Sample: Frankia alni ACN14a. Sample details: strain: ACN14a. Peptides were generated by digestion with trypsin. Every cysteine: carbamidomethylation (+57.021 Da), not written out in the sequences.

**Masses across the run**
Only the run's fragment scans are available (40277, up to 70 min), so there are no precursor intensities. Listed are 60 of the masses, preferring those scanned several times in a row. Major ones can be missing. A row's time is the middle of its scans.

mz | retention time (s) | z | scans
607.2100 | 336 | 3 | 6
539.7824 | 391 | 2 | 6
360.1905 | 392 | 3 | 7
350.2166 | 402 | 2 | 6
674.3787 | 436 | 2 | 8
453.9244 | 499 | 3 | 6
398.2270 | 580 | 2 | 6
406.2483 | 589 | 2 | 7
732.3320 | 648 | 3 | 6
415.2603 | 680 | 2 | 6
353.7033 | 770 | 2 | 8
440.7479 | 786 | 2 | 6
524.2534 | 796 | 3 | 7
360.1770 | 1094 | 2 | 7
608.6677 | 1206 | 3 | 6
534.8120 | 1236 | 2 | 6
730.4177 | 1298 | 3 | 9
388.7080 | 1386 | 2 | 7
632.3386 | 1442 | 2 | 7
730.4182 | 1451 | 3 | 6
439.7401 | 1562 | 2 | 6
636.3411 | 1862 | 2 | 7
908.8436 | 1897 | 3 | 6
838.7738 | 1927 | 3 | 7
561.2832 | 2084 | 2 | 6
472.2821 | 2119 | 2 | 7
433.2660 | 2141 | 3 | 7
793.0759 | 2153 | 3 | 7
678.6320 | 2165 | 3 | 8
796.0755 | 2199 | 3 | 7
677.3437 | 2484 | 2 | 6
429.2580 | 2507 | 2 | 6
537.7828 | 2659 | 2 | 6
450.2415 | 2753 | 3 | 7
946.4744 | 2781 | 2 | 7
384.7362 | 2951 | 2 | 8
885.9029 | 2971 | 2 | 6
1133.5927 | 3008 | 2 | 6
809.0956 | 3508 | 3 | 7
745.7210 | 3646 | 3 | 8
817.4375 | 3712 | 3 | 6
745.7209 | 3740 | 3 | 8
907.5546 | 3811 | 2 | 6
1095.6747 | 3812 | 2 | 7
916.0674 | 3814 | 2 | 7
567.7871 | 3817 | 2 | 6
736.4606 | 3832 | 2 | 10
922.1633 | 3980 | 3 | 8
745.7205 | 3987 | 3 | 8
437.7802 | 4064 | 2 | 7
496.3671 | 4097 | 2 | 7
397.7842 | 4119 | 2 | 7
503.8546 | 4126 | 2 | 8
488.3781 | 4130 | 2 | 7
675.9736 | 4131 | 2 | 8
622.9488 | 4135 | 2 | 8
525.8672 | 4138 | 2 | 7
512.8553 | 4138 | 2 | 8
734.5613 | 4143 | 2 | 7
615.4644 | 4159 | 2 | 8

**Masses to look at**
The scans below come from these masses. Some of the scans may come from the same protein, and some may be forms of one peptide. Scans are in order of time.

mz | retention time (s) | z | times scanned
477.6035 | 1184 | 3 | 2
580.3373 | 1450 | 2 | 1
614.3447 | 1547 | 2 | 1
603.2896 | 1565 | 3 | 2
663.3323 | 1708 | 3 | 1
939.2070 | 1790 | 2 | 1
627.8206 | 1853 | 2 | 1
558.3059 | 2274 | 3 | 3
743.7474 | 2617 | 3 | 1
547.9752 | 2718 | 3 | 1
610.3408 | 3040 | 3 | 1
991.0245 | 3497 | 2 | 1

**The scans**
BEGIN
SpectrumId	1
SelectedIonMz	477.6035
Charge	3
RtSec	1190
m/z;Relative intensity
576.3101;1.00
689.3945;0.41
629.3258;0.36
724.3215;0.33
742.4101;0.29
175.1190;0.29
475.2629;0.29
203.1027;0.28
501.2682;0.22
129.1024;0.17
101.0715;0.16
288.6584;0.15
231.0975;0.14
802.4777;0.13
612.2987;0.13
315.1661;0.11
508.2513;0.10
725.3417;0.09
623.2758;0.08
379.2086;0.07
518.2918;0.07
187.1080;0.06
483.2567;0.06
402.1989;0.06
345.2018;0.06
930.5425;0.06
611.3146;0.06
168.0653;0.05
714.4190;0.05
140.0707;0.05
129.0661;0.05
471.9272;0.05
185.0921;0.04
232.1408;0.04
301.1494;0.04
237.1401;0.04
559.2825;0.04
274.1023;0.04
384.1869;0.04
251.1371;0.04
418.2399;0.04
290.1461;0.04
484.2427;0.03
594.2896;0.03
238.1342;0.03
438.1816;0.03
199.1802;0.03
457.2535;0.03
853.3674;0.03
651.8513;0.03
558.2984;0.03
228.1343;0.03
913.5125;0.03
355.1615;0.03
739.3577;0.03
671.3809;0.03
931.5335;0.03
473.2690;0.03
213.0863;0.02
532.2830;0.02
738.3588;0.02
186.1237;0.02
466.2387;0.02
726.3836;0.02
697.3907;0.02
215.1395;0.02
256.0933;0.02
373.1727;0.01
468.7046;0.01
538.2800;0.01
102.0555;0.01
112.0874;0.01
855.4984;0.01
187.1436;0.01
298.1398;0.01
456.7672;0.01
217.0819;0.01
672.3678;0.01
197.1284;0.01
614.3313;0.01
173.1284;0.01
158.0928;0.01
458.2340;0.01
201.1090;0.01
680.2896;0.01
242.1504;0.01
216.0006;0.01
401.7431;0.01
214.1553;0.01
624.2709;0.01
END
Marked peaks: 175.1190 y1 +R, 290.1461 y2 +D, 418.2399 y3 +K, 475.2629 y4 +G, 238.1342 y4++, 576.3101 y5 +T, 288.6584 y5++, 689.3945 y6 +I, 345.2018 y6++, 802.4777 y7 +I, 401.7431 y7++, 930.5425 y8 +Q, 651.8513 y12++, 186.1237 b2 +KG, 301.1494 b3 +D, 402.1989 b4 +T, 501.2682 b5 +V, 251.1371 b5++, 629.3258 b6 +Q, 315.1661 b6++, 742.4101 b7 +I, 855.4984 b8 +I, 158.0928 y1-NH3, 201.1090 y3-NH3++, 457.2535 y4-H2O, 458.2340 y4-NH3, 558.2984 y5-H2O, 559.2825 y5-NH3, 671.3809 y6-H2O, 672.3678 y6-NH3, 913.5125 y8-NH3, 456.7672 y8-H2O++, 384.1869 b4-H2O, 483.2567 b5-H2O, 484.2427 b5-NH3, 611.3146 b6-H2O, 612.2987 b6-NH3, 473.2690 a5, 714.4190 a7, 471.9272 p-NH3+++, 187.1436 internal IT-CO, 197.1284 internal IT-H2O, 214.1553 internal QI-CO, 215.1395 internal IT, 217.0819 internal DT, 228.1343 internal VQ, 242.1504 internal QI, 256.0933 internal GDT-H2O, 274.1023 internal GDT, 373.1727 internal GDTV, 101.0715 Imm-Q, 112.0874 Imm-R-NH3
Potential peptides:
  KGDTVQIITGKDR 99%
Protein: Large ribosomal subunit protein uL24 (rplX, Q0RRR0)

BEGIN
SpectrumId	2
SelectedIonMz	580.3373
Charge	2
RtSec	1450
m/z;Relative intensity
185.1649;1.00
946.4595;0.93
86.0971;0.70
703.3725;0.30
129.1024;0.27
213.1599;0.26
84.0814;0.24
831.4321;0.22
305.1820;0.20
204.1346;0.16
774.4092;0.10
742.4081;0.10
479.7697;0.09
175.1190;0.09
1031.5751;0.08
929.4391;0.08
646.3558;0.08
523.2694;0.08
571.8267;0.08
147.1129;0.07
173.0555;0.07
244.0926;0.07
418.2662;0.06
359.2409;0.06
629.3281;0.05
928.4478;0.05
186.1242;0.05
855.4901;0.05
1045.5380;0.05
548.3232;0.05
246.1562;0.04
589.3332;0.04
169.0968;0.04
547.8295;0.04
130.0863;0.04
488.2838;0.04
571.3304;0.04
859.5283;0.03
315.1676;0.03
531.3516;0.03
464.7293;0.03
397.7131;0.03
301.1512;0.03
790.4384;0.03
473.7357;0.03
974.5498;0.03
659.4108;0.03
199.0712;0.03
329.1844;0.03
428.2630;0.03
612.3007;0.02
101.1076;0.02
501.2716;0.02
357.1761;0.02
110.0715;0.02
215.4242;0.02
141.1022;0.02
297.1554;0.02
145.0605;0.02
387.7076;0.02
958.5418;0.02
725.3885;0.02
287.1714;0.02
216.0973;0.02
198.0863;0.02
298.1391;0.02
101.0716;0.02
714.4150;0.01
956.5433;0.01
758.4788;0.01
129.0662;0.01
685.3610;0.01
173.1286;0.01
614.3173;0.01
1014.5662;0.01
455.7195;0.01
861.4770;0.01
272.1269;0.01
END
Compared with scan 1, this peptide measures about 271.13 Da lighter. The peaks in common include scan 1's b2, b3, b5, b6, b6++, b7 and b8. Shifted by that mass: that scan's y3 to 147.1129 (y1 here), y4 to 204.1346 (y2 here), y5 to 305.1820 (y3 here), y6 to 418.2662 (y4 here), y7 to 531.3516 (y5 here).
Marked peaks: 147.1129 y1 +K, 204.1346 y2 +G, 305.1820 y3 +T, 418.2662 y4 +I, 531.3516 y5 +I, 659.4108 y6 +Q, 758.4788 y7 +V, 859.5283 y8 +T, 974.5498 y9 +D, 1031.5751 y10 +G, 186.1242 b2 +KG, 301.1512 b3 +D, 501.2716 b5 +TV, 629.3281 b6 +Q, 315.1676 b6++, 742.4081 b7 +I, 855.4901 b8 +I, 956.5433 b9 +T, 129.1024 y1-H2O, 130.0863 y1-NH3, 287.1714 y3-H2O, 169.0968 b2-NH3, 612.3007 b6-NH3, 725.3885 b7-NH3, 101.1076 a1, 714.4150 a7, 571.3304 p-H2O++, 571.8267 p-NH3++, 329.1844 internal TVQ, 84.0814 Imm-K-NH3, 86.0971 Imm-L/I, 101.0716 Imm-Q
Potential peptides:
  KGDTVQIITGK 99%
Protein: Large ribosomal subunit protein uL24 (rplX, Q0RRR0)

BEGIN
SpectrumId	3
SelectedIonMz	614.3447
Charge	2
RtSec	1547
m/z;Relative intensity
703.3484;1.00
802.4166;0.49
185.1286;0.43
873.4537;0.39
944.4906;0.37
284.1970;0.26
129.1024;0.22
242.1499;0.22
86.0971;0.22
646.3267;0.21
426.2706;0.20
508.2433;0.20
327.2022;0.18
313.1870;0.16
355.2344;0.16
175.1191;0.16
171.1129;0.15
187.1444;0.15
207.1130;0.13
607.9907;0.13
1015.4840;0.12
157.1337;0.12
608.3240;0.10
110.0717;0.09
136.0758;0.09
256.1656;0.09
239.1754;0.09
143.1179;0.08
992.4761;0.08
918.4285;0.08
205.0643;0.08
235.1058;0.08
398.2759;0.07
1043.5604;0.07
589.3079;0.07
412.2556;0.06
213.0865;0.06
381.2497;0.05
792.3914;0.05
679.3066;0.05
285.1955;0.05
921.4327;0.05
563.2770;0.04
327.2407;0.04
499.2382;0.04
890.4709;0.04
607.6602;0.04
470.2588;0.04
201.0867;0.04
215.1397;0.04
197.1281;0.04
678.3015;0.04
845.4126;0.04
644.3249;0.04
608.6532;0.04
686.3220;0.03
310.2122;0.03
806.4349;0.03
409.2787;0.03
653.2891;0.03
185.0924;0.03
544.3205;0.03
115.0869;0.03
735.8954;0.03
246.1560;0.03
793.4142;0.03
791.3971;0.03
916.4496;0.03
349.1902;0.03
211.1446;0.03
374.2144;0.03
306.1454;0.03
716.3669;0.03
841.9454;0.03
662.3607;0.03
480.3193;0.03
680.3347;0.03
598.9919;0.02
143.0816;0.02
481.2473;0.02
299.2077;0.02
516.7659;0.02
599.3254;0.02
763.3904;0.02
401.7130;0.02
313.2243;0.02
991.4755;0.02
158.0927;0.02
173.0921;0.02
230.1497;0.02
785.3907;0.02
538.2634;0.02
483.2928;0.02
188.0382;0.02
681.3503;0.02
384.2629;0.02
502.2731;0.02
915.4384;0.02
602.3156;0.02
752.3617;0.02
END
Marked peaks: 175.1191 y1 +R, 246.1560 y2 +A, 374.2144 y3 +Q, 502.2731 y4 +Q, 589.3079 y5 +S, 646.3267 y6 +G, 703.3484 y7 +G, 802.4166 y8 +V, 401.7130 y8++, 873.4537 y9 +A, 944.4906 y10 +A, 1043.5604 y11 +V, 185.1286 b2 +LA, 284.1970 b3 +V, 355.2344 b4 +A, 426.2706 b5 +A, 158.0927 y1-NH3, 686.3220 y7-NH3, 785.3907 y8-NH3, 157.1337 a2, 327.2407 a4, 398.2759 a5, 115.0869 internal AA-CO, 143.0816 internal AA, 143.1179 internal AV-CO, 171.1129 internal AV, 242.1499 internal AVA, 313.1870 internal AVAA, 86.0971 Imm-L/I
Potential peptides:
  LAVAAVGGSQQAR 99%
Protein: Methylcrotonyl-CoA carboxylase beta chain, mitochondrial (3-Methylcrotonyl-CoA carboxylase 2) (MCCase beta subunit) (3-methylcrotonyl-CoA:carbon dioxide ligase beta subunit) (accD, Q0RN97)
Probable co-eluting peptide: TLPDSGDQLQR/2 at m/z 615.31, with 215.1397 b2, 544.3205 y4, 716.3669 y6, 918.4285 y8, 1015.4840 y9

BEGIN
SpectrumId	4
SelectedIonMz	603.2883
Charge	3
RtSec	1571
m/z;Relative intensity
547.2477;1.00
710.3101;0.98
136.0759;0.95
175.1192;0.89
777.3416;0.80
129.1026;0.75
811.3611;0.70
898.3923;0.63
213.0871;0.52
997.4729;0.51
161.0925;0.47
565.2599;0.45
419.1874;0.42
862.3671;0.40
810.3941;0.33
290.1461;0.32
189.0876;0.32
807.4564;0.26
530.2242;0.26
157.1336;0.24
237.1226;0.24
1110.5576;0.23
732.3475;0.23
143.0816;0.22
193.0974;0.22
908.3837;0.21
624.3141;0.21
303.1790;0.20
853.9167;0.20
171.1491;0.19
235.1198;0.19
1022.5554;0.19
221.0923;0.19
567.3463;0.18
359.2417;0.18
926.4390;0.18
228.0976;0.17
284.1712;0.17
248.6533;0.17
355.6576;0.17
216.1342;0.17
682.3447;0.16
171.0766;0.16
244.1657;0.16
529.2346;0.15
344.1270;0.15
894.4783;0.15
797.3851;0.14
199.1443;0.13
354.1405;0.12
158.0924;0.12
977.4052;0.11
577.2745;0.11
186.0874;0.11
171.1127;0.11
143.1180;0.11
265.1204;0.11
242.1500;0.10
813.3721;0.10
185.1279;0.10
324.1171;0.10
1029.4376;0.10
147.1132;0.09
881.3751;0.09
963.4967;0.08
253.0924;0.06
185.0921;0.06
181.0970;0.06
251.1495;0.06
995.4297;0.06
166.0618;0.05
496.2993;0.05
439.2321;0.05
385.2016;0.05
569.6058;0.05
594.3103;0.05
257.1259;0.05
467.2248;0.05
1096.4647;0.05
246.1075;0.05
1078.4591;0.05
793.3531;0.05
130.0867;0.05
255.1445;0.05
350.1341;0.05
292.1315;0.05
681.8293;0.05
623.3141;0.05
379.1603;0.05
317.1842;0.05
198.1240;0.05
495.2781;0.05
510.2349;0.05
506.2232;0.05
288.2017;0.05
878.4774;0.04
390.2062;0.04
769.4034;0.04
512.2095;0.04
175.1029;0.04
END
Marked peaks: 175.1192 y1 +R, 288.2017 y2 +L, 359.2417 y3 +A, 496.2993 y4 +H, 248.6533 y4++, 567.3463 y5 +A, 284.1712 y5++, 797.3851 y7 +DD, 926.4390 y8 +E, 997.4729 y9 +A, 1110.5576 y10 +L, 624.3141 y11++ +H, 681.8293 y12++ +D, 732.3475 y13++ +T, 810.3941 y15++ +GV, 853.9167 y16++ +S, 569.6058 y16+++, 189.0876 b2 +TS, 246.1075 b3 +G, 158.0924 y1-NH3, 171.0766 b2-H2O, 228.0976 b3-H2O, 161.0925 a2, 354.1405 internal TDH, 467.2248 internal TDHL
Potential peptides:
  TSGVTDHLAEDDAHALR 99%
Protein: Methylcrotonyl-CoA carboxylase beta chain, mitochondrial (3-Methylcrotonyl-CoA carboxylase 2) (MCCase beta subunit) (3-methylcrotonyl-CoA:carbon dioxide ligase beta subunit) (accD, Q0RN97)
Probable co-eluting peptide: SKGYEPDMSTYQEDR/3 at m/z 602.59, with 216.1342 b2, 290.1461 y2, 419.1874 y3, 547.2477 y4, 565.2599 b5, 710.3101 y5, 777.3416 b7, 811.3611 y6, 898.3923 y7, 908.3837 b8, 1029.4376 y8, 1096.4647 b10

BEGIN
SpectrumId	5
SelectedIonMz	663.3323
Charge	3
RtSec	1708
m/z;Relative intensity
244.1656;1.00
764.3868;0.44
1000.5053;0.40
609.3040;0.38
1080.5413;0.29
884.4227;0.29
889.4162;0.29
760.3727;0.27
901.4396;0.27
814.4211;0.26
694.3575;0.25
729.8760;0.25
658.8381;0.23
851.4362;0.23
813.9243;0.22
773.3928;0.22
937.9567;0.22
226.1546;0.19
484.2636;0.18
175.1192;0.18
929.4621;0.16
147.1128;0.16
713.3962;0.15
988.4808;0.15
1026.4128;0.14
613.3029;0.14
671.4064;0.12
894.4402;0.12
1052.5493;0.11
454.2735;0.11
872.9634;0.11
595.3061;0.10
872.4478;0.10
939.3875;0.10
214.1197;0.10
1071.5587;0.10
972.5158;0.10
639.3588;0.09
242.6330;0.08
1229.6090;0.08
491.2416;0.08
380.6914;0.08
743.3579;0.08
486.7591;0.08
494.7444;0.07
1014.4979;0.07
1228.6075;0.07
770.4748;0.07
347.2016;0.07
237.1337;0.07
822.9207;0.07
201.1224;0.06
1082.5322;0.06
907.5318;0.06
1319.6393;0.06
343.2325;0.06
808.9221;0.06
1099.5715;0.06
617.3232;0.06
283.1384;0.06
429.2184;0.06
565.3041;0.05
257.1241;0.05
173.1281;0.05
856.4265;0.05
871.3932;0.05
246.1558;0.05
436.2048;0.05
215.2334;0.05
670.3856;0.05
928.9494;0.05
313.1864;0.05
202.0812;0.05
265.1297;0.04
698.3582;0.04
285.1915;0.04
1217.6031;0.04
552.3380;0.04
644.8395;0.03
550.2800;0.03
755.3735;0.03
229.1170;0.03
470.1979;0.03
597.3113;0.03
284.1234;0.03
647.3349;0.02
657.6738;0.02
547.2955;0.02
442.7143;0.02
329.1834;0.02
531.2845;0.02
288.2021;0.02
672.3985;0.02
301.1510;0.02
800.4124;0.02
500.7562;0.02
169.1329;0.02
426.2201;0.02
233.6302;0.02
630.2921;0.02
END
Marked peaks: 175.1192 y1 +R, 246.1558 y2 +A, 347.2016 y3 +T, 484.2636 y4 +H, 242.6330 y4++, 613.3029 y5 +E, 760.3727 y6 +F, 380.6914 y6++, 889.4162 y7 +E, 988.4808 y8 +V, 494.7444 y8++, 894.4402 y16++, 937.9567 y17++ +S, 201.1224 b2 +LS, 531.2845 b5 +SSR, 743.3579 b7 +PD, 901.4396 b9 +TG, 1000.5053 b10 +V, 500.7562 b10++, 1099.5715 b11 +V, 550.2800 b11++, 1228.6075 b12 +E, 233.6302 y4-H2O++, 595.3061 y5-H2O, 871.3932 y7-H2O, 436.2048 y7-H2O++, 928.9494 y17-H2O++, 884.4227 b9-NH3, 442.7143 b9-NH3++, 1082.5322 b11-NH3, 173.1281 a2, 972.5158 a10, 1229.6090 b12 13C
Potential peptides:
  LSSSRPDTGVVEFEHTAR 99%
Protein: MaoC-like domain-containing protein (FRAAL3116, Q0RL45)
Probable co-eluting peptide: TGRNPATGEPVHVAASVVPK/3 at m/z 663.03, with 147.1128 y1, 244.1656 y2, 343.2325 y3, 429.2184 b4, 597.3113 b6, 671.4064 y7, 698.3582 b7, 755.3735 b8, 770.4748 y8, 907.5318 y9, 1080.5413 b11, 1217.6031 b12

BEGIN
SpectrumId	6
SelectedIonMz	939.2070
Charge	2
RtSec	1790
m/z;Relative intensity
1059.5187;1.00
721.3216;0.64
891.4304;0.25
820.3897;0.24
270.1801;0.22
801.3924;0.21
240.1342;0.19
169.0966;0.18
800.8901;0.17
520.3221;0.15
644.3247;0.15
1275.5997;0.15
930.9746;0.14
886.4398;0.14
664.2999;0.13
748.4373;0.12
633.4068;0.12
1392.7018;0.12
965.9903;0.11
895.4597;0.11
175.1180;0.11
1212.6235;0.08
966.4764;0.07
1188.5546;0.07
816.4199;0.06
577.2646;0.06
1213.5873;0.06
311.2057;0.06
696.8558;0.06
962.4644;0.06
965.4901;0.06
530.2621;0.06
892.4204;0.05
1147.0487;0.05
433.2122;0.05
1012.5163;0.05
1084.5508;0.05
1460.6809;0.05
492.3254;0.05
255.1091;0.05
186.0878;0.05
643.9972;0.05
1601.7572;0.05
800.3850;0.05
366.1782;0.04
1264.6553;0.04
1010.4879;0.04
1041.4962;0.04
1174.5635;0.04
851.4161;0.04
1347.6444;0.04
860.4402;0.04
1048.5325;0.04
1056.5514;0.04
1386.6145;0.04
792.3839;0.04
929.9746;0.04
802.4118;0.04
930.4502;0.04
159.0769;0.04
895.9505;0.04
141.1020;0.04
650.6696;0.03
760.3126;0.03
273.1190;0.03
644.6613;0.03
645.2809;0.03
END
Marked peaks: nothing assigned
Potential peptides: none found

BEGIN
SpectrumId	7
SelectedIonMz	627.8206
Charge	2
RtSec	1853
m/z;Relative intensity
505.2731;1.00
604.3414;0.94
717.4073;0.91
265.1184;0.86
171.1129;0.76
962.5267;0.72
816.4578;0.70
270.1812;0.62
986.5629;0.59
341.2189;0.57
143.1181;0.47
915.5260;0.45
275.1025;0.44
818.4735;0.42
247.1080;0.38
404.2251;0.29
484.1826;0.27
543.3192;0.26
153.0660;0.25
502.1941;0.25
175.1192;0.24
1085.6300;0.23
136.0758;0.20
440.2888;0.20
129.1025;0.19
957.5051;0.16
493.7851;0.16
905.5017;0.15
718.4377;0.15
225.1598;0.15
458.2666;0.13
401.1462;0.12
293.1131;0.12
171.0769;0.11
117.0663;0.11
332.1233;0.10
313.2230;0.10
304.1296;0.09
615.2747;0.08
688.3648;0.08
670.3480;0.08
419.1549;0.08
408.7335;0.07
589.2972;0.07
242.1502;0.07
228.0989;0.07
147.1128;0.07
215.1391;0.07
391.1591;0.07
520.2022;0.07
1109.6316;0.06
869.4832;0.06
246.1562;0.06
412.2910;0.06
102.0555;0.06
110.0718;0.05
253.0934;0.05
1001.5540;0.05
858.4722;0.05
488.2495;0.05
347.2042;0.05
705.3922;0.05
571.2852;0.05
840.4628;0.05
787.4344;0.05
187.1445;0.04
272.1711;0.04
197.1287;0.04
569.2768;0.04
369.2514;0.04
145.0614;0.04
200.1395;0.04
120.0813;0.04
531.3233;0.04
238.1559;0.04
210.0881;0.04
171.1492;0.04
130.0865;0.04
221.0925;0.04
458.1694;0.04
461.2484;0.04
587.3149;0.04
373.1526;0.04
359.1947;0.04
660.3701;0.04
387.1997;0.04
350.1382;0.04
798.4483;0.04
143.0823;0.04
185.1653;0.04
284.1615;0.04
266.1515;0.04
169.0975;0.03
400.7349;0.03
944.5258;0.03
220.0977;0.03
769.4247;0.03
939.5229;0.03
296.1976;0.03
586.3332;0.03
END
Marked peaks: 175.1192 y1 +R, 246.1562 y2 +A, 347.2042 y3 +T, 404.2251 y4 +G, 505.2731 y5 +T, 604.3414 y6 +V, 818.4735 y8 +TL, 905.5017 y9 +S, 962.5267 y10 +G, 293.1131 b2 +EY, 350.1382 b3 +G, 387.1997 y4-NH3, 488.2495 y5-NH3, 586.3332 y6-H2O, 587.3149 y6-NH3, 400.7349 y8-H2O++, 275.1025 b2-H2O, 332.1233 b3-H2O, 419.1549 b4-H2O, 520.2022 b5-H2O, 102.0555 a1, 265.1184 a2, 359.1947 internal GSTL, 136.0758 Imm-Y
Potential peptides:
  EYGSTLVTGTAR 99%
Protein: Methylcrotonyl-CoA carboxylase beta chain, mitochondrial (3-Methylcrotonyl-CoA carboxylase 2) (MCCase beta subunit) (3-methylcrotonyl-CoA:carbon dioxide ligase beta subunit) (accD, Q0RN97)
Probable co-eluting peptide: AVVAVVGERLDK/2 at m/z 628.37, with 147.1128 y1, 171.1129 b2, 270.1812 b3, 341.2189 b4, 440.2888 b5, 531.3233 y4, 660.3701 y5, 816.4578 y7, 915.5260 y8, 986.5629 y9, 1085.6300 y10, 1109.6316 b11

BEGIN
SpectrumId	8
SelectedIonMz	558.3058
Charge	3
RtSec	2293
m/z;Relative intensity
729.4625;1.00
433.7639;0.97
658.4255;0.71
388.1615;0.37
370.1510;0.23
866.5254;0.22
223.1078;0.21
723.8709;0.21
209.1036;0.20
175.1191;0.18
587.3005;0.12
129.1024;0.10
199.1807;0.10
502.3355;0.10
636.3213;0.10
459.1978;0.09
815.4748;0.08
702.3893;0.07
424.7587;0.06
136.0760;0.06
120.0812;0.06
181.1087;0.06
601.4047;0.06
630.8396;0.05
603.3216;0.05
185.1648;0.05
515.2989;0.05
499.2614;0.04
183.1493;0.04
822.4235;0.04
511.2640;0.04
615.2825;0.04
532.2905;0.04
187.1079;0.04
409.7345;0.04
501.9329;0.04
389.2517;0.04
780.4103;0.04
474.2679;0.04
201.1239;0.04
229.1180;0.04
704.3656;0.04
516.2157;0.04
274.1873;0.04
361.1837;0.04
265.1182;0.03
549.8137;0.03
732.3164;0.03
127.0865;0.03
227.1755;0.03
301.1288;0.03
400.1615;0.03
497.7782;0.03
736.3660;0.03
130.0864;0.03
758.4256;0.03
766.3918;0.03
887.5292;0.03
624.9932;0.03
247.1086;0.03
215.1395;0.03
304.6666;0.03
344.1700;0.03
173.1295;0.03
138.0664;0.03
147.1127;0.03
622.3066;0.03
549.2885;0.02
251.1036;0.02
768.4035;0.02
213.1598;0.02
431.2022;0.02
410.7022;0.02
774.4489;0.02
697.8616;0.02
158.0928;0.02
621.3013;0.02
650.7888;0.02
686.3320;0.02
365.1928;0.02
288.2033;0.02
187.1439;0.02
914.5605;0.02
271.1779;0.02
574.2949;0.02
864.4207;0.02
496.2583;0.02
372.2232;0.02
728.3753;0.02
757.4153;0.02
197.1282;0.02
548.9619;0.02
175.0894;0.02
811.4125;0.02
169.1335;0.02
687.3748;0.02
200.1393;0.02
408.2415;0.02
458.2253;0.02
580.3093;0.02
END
Marked peaks: 175.1191 y1 +R, 274.1873 y2 +V, 658.4255 y6, 729.4625 y7 +A, 780.4103 y16++, 201.1239 b2 +IS, 158.0928 y1-NH3, 271.1779 y5-H2O++, 173.1295 a2
Potential peptides:
  ISVMGGEQAAAVLATVR 55%
  IIGEFTGAVPEREVR 10%
  other 35%
Different peptides fit this precursor.
Protein: Methylcrotonyl-CoA carboxylase beta chain, mitochondrial (3-Methylcrotonyl-CoA carboxylase 2) (MCCase beta subunit) (3-methylcrotonyl-CoA:carbon dioxide ligase beta subunit) (accD, Q0RN97), if the peptide is right

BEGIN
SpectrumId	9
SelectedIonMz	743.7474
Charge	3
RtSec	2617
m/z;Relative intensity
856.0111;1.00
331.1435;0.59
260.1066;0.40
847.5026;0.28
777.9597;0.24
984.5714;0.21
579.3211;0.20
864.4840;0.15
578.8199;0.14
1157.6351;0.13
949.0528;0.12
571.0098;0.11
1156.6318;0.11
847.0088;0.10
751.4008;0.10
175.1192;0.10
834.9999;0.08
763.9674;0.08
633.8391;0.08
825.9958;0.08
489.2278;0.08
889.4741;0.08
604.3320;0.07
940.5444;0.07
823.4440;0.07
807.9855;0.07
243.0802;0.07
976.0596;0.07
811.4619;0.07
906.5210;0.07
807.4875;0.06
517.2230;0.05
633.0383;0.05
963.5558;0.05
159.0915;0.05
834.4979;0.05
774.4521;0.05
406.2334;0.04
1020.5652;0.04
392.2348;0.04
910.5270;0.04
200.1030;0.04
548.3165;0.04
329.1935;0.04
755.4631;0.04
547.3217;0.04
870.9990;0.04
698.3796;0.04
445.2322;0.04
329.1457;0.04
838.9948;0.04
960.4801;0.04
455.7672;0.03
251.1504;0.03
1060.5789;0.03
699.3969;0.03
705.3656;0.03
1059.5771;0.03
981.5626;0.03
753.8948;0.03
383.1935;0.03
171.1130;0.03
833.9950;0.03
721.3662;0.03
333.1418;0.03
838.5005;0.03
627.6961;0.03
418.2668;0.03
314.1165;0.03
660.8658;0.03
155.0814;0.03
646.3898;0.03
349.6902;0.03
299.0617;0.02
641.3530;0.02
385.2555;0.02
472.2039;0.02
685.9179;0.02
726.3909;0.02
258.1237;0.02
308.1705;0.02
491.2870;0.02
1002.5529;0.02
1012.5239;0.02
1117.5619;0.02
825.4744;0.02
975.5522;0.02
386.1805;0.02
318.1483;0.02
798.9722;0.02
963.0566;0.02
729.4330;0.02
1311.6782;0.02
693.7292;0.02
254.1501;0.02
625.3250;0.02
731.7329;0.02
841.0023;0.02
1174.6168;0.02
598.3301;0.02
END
Marked peaks: 418.2668 y4, 604.3320 y6 +GE, 751.4008 y7 +F, 864.4840 y8 +L, 963.5558 y9 +V, 1020.5652 y10 +G, 251.1504 b2 +LH, 308.1705 b3 +G, 445.2322 b4 +H, 641.3530 b6 +PV, 698.3796 b7 +G, 349.6902 b7++, 811.4619 b8 +I, 406.2334 b8++, 910.5270 b9 +V, 455.7672 b9++, 981.5626 b10 +A, 491.2870 b10++, 633.8391 b13++ +NNG, 1002.5529 y10-H2O, 625.3250 b13-NH3++
Potential peptides:
  LHGHPVGIVANNGVLFGESALK 90%
Protein: Methylcrotonyl-CoA carboxylase beta chain, mitochondrial (3-Methylcrotonyl-CoA carboxylase 2) (MCCase beta subunit) (3-methylcrotonyl-CoA:carbon dioxide ligase beta subunit) (accD, Q0RN97)

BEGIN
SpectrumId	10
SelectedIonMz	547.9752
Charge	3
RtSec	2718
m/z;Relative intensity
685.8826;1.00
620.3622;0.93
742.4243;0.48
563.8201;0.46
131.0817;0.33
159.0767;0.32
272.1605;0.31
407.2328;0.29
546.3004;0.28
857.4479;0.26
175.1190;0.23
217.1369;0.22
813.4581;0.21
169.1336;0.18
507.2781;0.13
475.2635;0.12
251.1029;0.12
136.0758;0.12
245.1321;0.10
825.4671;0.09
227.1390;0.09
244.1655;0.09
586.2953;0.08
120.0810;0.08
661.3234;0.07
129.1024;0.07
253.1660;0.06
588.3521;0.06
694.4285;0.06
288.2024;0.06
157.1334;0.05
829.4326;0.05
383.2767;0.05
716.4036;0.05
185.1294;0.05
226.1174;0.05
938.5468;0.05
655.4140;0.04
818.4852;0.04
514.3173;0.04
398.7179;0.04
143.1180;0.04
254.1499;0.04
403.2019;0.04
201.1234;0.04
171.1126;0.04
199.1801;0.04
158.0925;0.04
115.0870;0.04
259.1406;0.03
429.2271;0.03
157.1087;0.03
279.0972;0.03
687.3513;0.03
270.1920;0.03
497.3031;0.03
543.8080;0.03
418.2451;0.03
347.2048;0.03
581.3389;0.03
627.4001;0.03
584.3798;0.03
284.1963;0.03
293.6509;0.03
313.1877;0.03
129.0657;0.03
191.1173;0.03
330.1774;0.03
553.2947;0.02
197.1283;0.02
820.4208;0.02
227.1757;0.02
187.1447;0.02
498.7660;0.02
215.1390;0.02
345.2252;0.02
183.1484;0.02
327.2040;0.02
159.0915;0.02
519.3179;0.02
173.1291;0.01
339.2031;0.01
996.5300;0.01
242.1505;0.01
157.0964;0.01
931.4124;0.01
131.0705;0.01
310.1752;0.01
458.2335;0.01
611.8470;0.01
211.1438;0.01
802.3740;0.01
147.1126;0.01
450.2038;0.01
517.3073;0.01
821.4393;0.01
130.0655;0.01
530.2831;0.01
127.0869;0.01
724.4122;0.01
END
Marked peaks: 175.1190 y1 +R, 347.2048 y3 +AT, 418.2451 y4 +A, 475.2635 y5 +G, 546.3004 y6 +A, 661.3234 y7 +D, 857.4479 y9 +PV, 429.2271 y9++, 507.2781 y10++ +R, 563.8201 y11++ +L, 620.3622 y12++ +L, 685.8826 y13++ +M, 742.4243 y14++ +L, 159.0767 b2 +SA, 272.1605 b3 +L, 403.2019 b4 +M, 157.1087 y1-H2O, 158.0925 y1-NH3, 259.1406 y2-NH3, 330.1774 y3-NH3, 458.2335 y5-NH3, 996.5300 y10-NH3, 498.7660 y10-NH3++, 611.8470 y12-NH3++, 254.1499 b3-H2O, 131.0817 a2, 244.1655 a3, 129.0657 internal AG, 157.1334 internal AL-CO, 169.1336 internal PV-CO, 185.1294 internal AL, 197.1283 internal PV, 199.1801 internal LL-CO, 217.1369 internal LM-CO, 227.1757 internal LL, 245.1321 internal LM, 270.1920 internal LR, 383.2767 internal LLR, 514.3173 internal MLLR
Potential peptides:
  SALMLLRPVDAGAATR 99%
Protein: MaoC-like domain-containing protein (FRAAL3116, Q0RL45)

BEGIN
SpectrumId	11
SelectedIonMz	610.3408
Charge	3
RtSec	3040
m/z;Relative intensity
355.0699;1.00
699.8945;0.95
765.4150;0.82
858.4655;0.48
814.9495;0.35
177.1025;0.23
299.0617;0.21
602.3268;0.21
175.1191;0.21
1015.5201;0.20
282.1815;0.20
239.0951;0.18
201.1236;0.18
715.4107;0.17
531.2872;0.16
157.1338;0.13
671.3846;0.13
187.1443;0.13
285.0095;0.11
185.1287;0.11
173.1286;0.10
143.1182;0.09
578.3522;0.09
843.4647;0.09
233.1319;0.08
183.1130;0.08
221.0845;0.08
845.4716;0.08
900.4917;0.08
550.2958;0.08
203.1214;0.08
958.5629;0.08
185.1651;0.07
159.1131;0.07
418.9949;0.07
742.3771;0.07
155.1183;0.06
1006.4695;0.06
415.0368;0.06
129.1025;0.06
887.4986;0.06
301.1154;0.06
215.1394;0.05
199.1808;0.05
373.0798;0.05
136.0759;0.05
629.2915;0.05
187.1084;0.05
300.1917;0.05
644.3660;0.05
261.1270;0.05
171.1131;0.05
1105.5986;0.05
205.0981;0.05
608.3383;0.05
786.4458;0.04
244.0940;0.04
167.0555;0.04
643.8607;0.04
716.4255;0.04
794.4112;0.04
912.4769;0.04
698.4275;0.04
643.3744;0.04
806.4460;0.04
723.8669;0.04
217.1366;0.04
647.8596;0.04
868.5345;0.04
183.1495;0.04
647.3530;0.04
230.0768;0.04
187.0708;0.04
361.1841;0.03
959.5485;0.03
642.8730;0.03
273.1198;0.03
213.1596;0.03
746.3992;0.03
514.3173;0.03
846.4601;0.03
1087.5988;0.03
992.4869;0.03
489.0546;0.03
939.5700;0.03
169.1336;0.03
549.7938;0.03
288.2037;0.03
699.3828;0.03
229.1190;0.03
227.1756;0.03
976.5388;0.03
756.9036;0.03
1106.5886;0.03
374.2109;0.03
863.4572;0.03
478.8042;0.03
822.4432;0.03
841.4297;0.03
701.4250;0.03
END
Marked peaks: 175.1191 y1 +R, 478.8042 y9++, 514.3173 y10++ +A, 578.3522 y11++ +Q, 642.8730 y12++ +E, 671.3846 y13++ +G, 699.8945 y14++ +G, 765.4150 y15++ +M, 814.9495 y16++ +V, 858.4655 y17++ +S, 201.1236 b2 +IS, 300.1917 b3 +V, 698.4275 y6-NH3, 868.5345 y8-NH3, 939.5700 y9-NH3, 756.9036 y15-NH3++, 183.1130 b2-H2O, 282.1815 b3-H2O, 173.1286 a2, 244.0940 internal GGE, 643.3744 y12++ 13C
Potential peptides:
  ISVMGGEQAAAVLATVRR 99%
Protein: Methylcrotonyl-CoA carboxylase beta chain, mitochondrial (3-Methylcrotonyl-CoA carboxylase 2) (MCCase beta subunit) (3-methylcrotonyl-CoA:carbon dioxide ligase beta subunit) (accD, Q0RN97)

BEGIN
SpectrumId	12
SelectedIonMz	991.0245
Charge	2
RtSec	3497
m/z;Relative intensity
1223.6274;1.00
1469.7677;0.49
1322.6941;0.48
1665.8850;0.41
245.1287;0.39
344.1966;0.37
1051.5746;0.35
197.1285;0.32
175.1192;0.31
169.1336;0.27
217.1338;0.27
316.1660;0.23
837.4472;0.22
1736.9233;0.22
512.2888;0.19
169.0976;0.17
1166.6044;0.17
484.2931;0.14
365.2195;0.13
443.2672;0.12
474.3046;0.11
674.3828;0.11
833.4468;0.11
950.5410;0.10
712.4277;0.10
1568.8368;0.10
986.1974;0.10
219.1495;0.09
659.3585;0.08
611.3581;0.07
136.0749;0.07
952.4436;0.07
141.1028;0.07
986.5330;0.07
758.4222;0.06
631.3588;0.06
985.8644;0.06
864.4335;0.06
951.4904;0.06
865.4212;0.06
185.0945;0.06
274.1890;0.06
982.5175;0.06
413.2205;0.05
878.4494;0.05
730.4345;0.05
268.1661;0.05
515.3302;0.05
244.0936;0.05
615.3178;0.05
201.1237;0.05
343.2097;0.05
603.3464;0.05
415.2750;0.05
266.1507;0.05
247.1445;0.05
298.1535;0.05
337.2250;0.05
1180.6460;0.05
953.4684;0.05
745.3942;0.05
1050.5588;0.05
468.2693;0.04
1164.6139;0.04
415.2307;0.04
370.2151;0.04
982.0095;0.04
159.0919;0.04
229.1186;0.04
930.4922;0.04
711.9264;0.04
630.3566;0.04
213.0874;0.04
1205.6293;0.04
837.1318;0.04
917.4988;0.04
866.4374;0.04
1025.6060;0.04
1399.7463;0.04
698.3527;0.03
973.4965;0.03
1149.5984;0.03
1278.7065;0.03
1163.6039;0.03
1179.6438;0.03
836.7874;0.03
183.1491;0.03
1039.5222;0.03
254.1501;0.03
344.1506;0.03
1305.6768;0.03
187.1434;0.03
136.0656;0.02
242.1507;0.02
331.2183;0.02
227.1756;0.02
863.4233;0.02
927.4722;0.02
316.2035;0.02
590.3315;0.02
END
Marked peaks: 175.1192 y1 +R, 274.1890 y2 +V, 474.3046 y4 +TV, 603.3464 y5 +E, 674.3828 y6 +A, 837.4472 y7 +Y, 950.5410 y8 +L, 1051.5746 y9 +T, 1166.6044 y10 +D, 1223.6274 y11 +G, 1322.6941 y12 +V, 1469.7677 y13 +F, 1568.8368 y14 +V, 1665.8850 y15 +P, 833.4468 y15++, 1736.9233 y16 +A, 917.4988 y17++ +P, 245.1287 b2 +FP, 316.1660 b3 +A, 413.2205 b4 +P, 512.2888 b5 +V, 659.3585 b6 +F, 758.4222 b7 +V, 1205.6293 y11-H2O, 1305.6768 y12-NH3, 298.1535 b3-H2O, 217.1338 a2, 484.2931 a5, 631.3588 a6, 730.4345 a7, 982.0095 p-H2O++, 982.5175 p-NH3++, 141.1028 internal PA-CO, 169.0976 internal PA, 169.1336 internal PV-CO, 197.1285 internal PV, 201.1237 internal TV, 219.1495 internal VF-CO, 247.1445 internal VF, 266.1507 internal PAP, 268.1661 internal APV, 344.1966 internal PVF, 365.2195 internal PAPV, 443.2672 internal PVFV, 611.3581 internal PAPVFV, 615.3178 internal PVFVGD, 136.0749 Imm-Y
Potential peptides:
  FPAPVFVGDTLYAETVVR 99%
Protein: MaoC-like domain-containing protein (FRAAL3116, Q0RL45)

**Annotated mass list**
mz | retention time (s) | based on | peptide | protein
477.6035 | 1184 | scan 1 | KGDTVQIITGKDR | rplX
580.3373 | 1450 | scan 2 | KGDTVQIITGK | rplX
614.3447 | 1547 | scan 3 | LAVAAVGGSQQAR | accD
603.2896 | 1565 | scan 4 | TSGVTDHLAEDDAHALR | accD
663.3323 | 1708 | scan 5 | LSSSRPDTGVVEFEHTAR | MaoC-like domain-containing protein (Q0RL45)
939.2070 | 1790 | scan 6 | unassigned | -
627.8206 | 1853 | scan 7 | EYGSTLVTGTAR | accD
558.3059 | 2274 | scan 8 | ISVMGGEQAAAVLATVR (uncertain) | accD, if the peptide is right
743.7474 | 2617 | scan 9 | LHGHPVGIVANNGVLFGESALK | accD
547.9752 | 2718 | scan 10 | SALMLLRPVDAGAATR | MaoC-like domain-containing protein (Q0RL45)
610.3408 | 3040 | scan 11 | ISVMGGEQAAAVLATVRR | accD
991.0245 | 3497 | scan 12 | FPAPVFVGDTLYAETVVR | MaoC-like domain-containing protein (Q0RL45)

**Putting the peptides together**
- Scans 1 and 2: 2 peptides of Large ribosomal subunit protein uL24 (rplX, Q0RRR0). These scans cover residues 10-22 of its 110 residues.
- Scans 3, 4, 7, 9 and 11: 5 peptides of Methylcrotonyl-CoA carboxylase beta chain, mitochondrial (3-Methylcrotonyl-CoA carboxylase 2) (MCCase beta subunit) (3-methylcrotonyl-CoA:carbon dioxide ligase beta subunit) (accD, Q0RN97). These scans cover residues 39-51, 247-263, 328-361 and 448-465 of its 541 residues. Scan 8 may belong here too.
- Scans 5, 10 and 12: 3 peptides of MaoC-like domain-containing protein (FRAAL3116, Q0RL45). These scans cover residues 118-135, 139-156 and 169-184 of its 192 residues.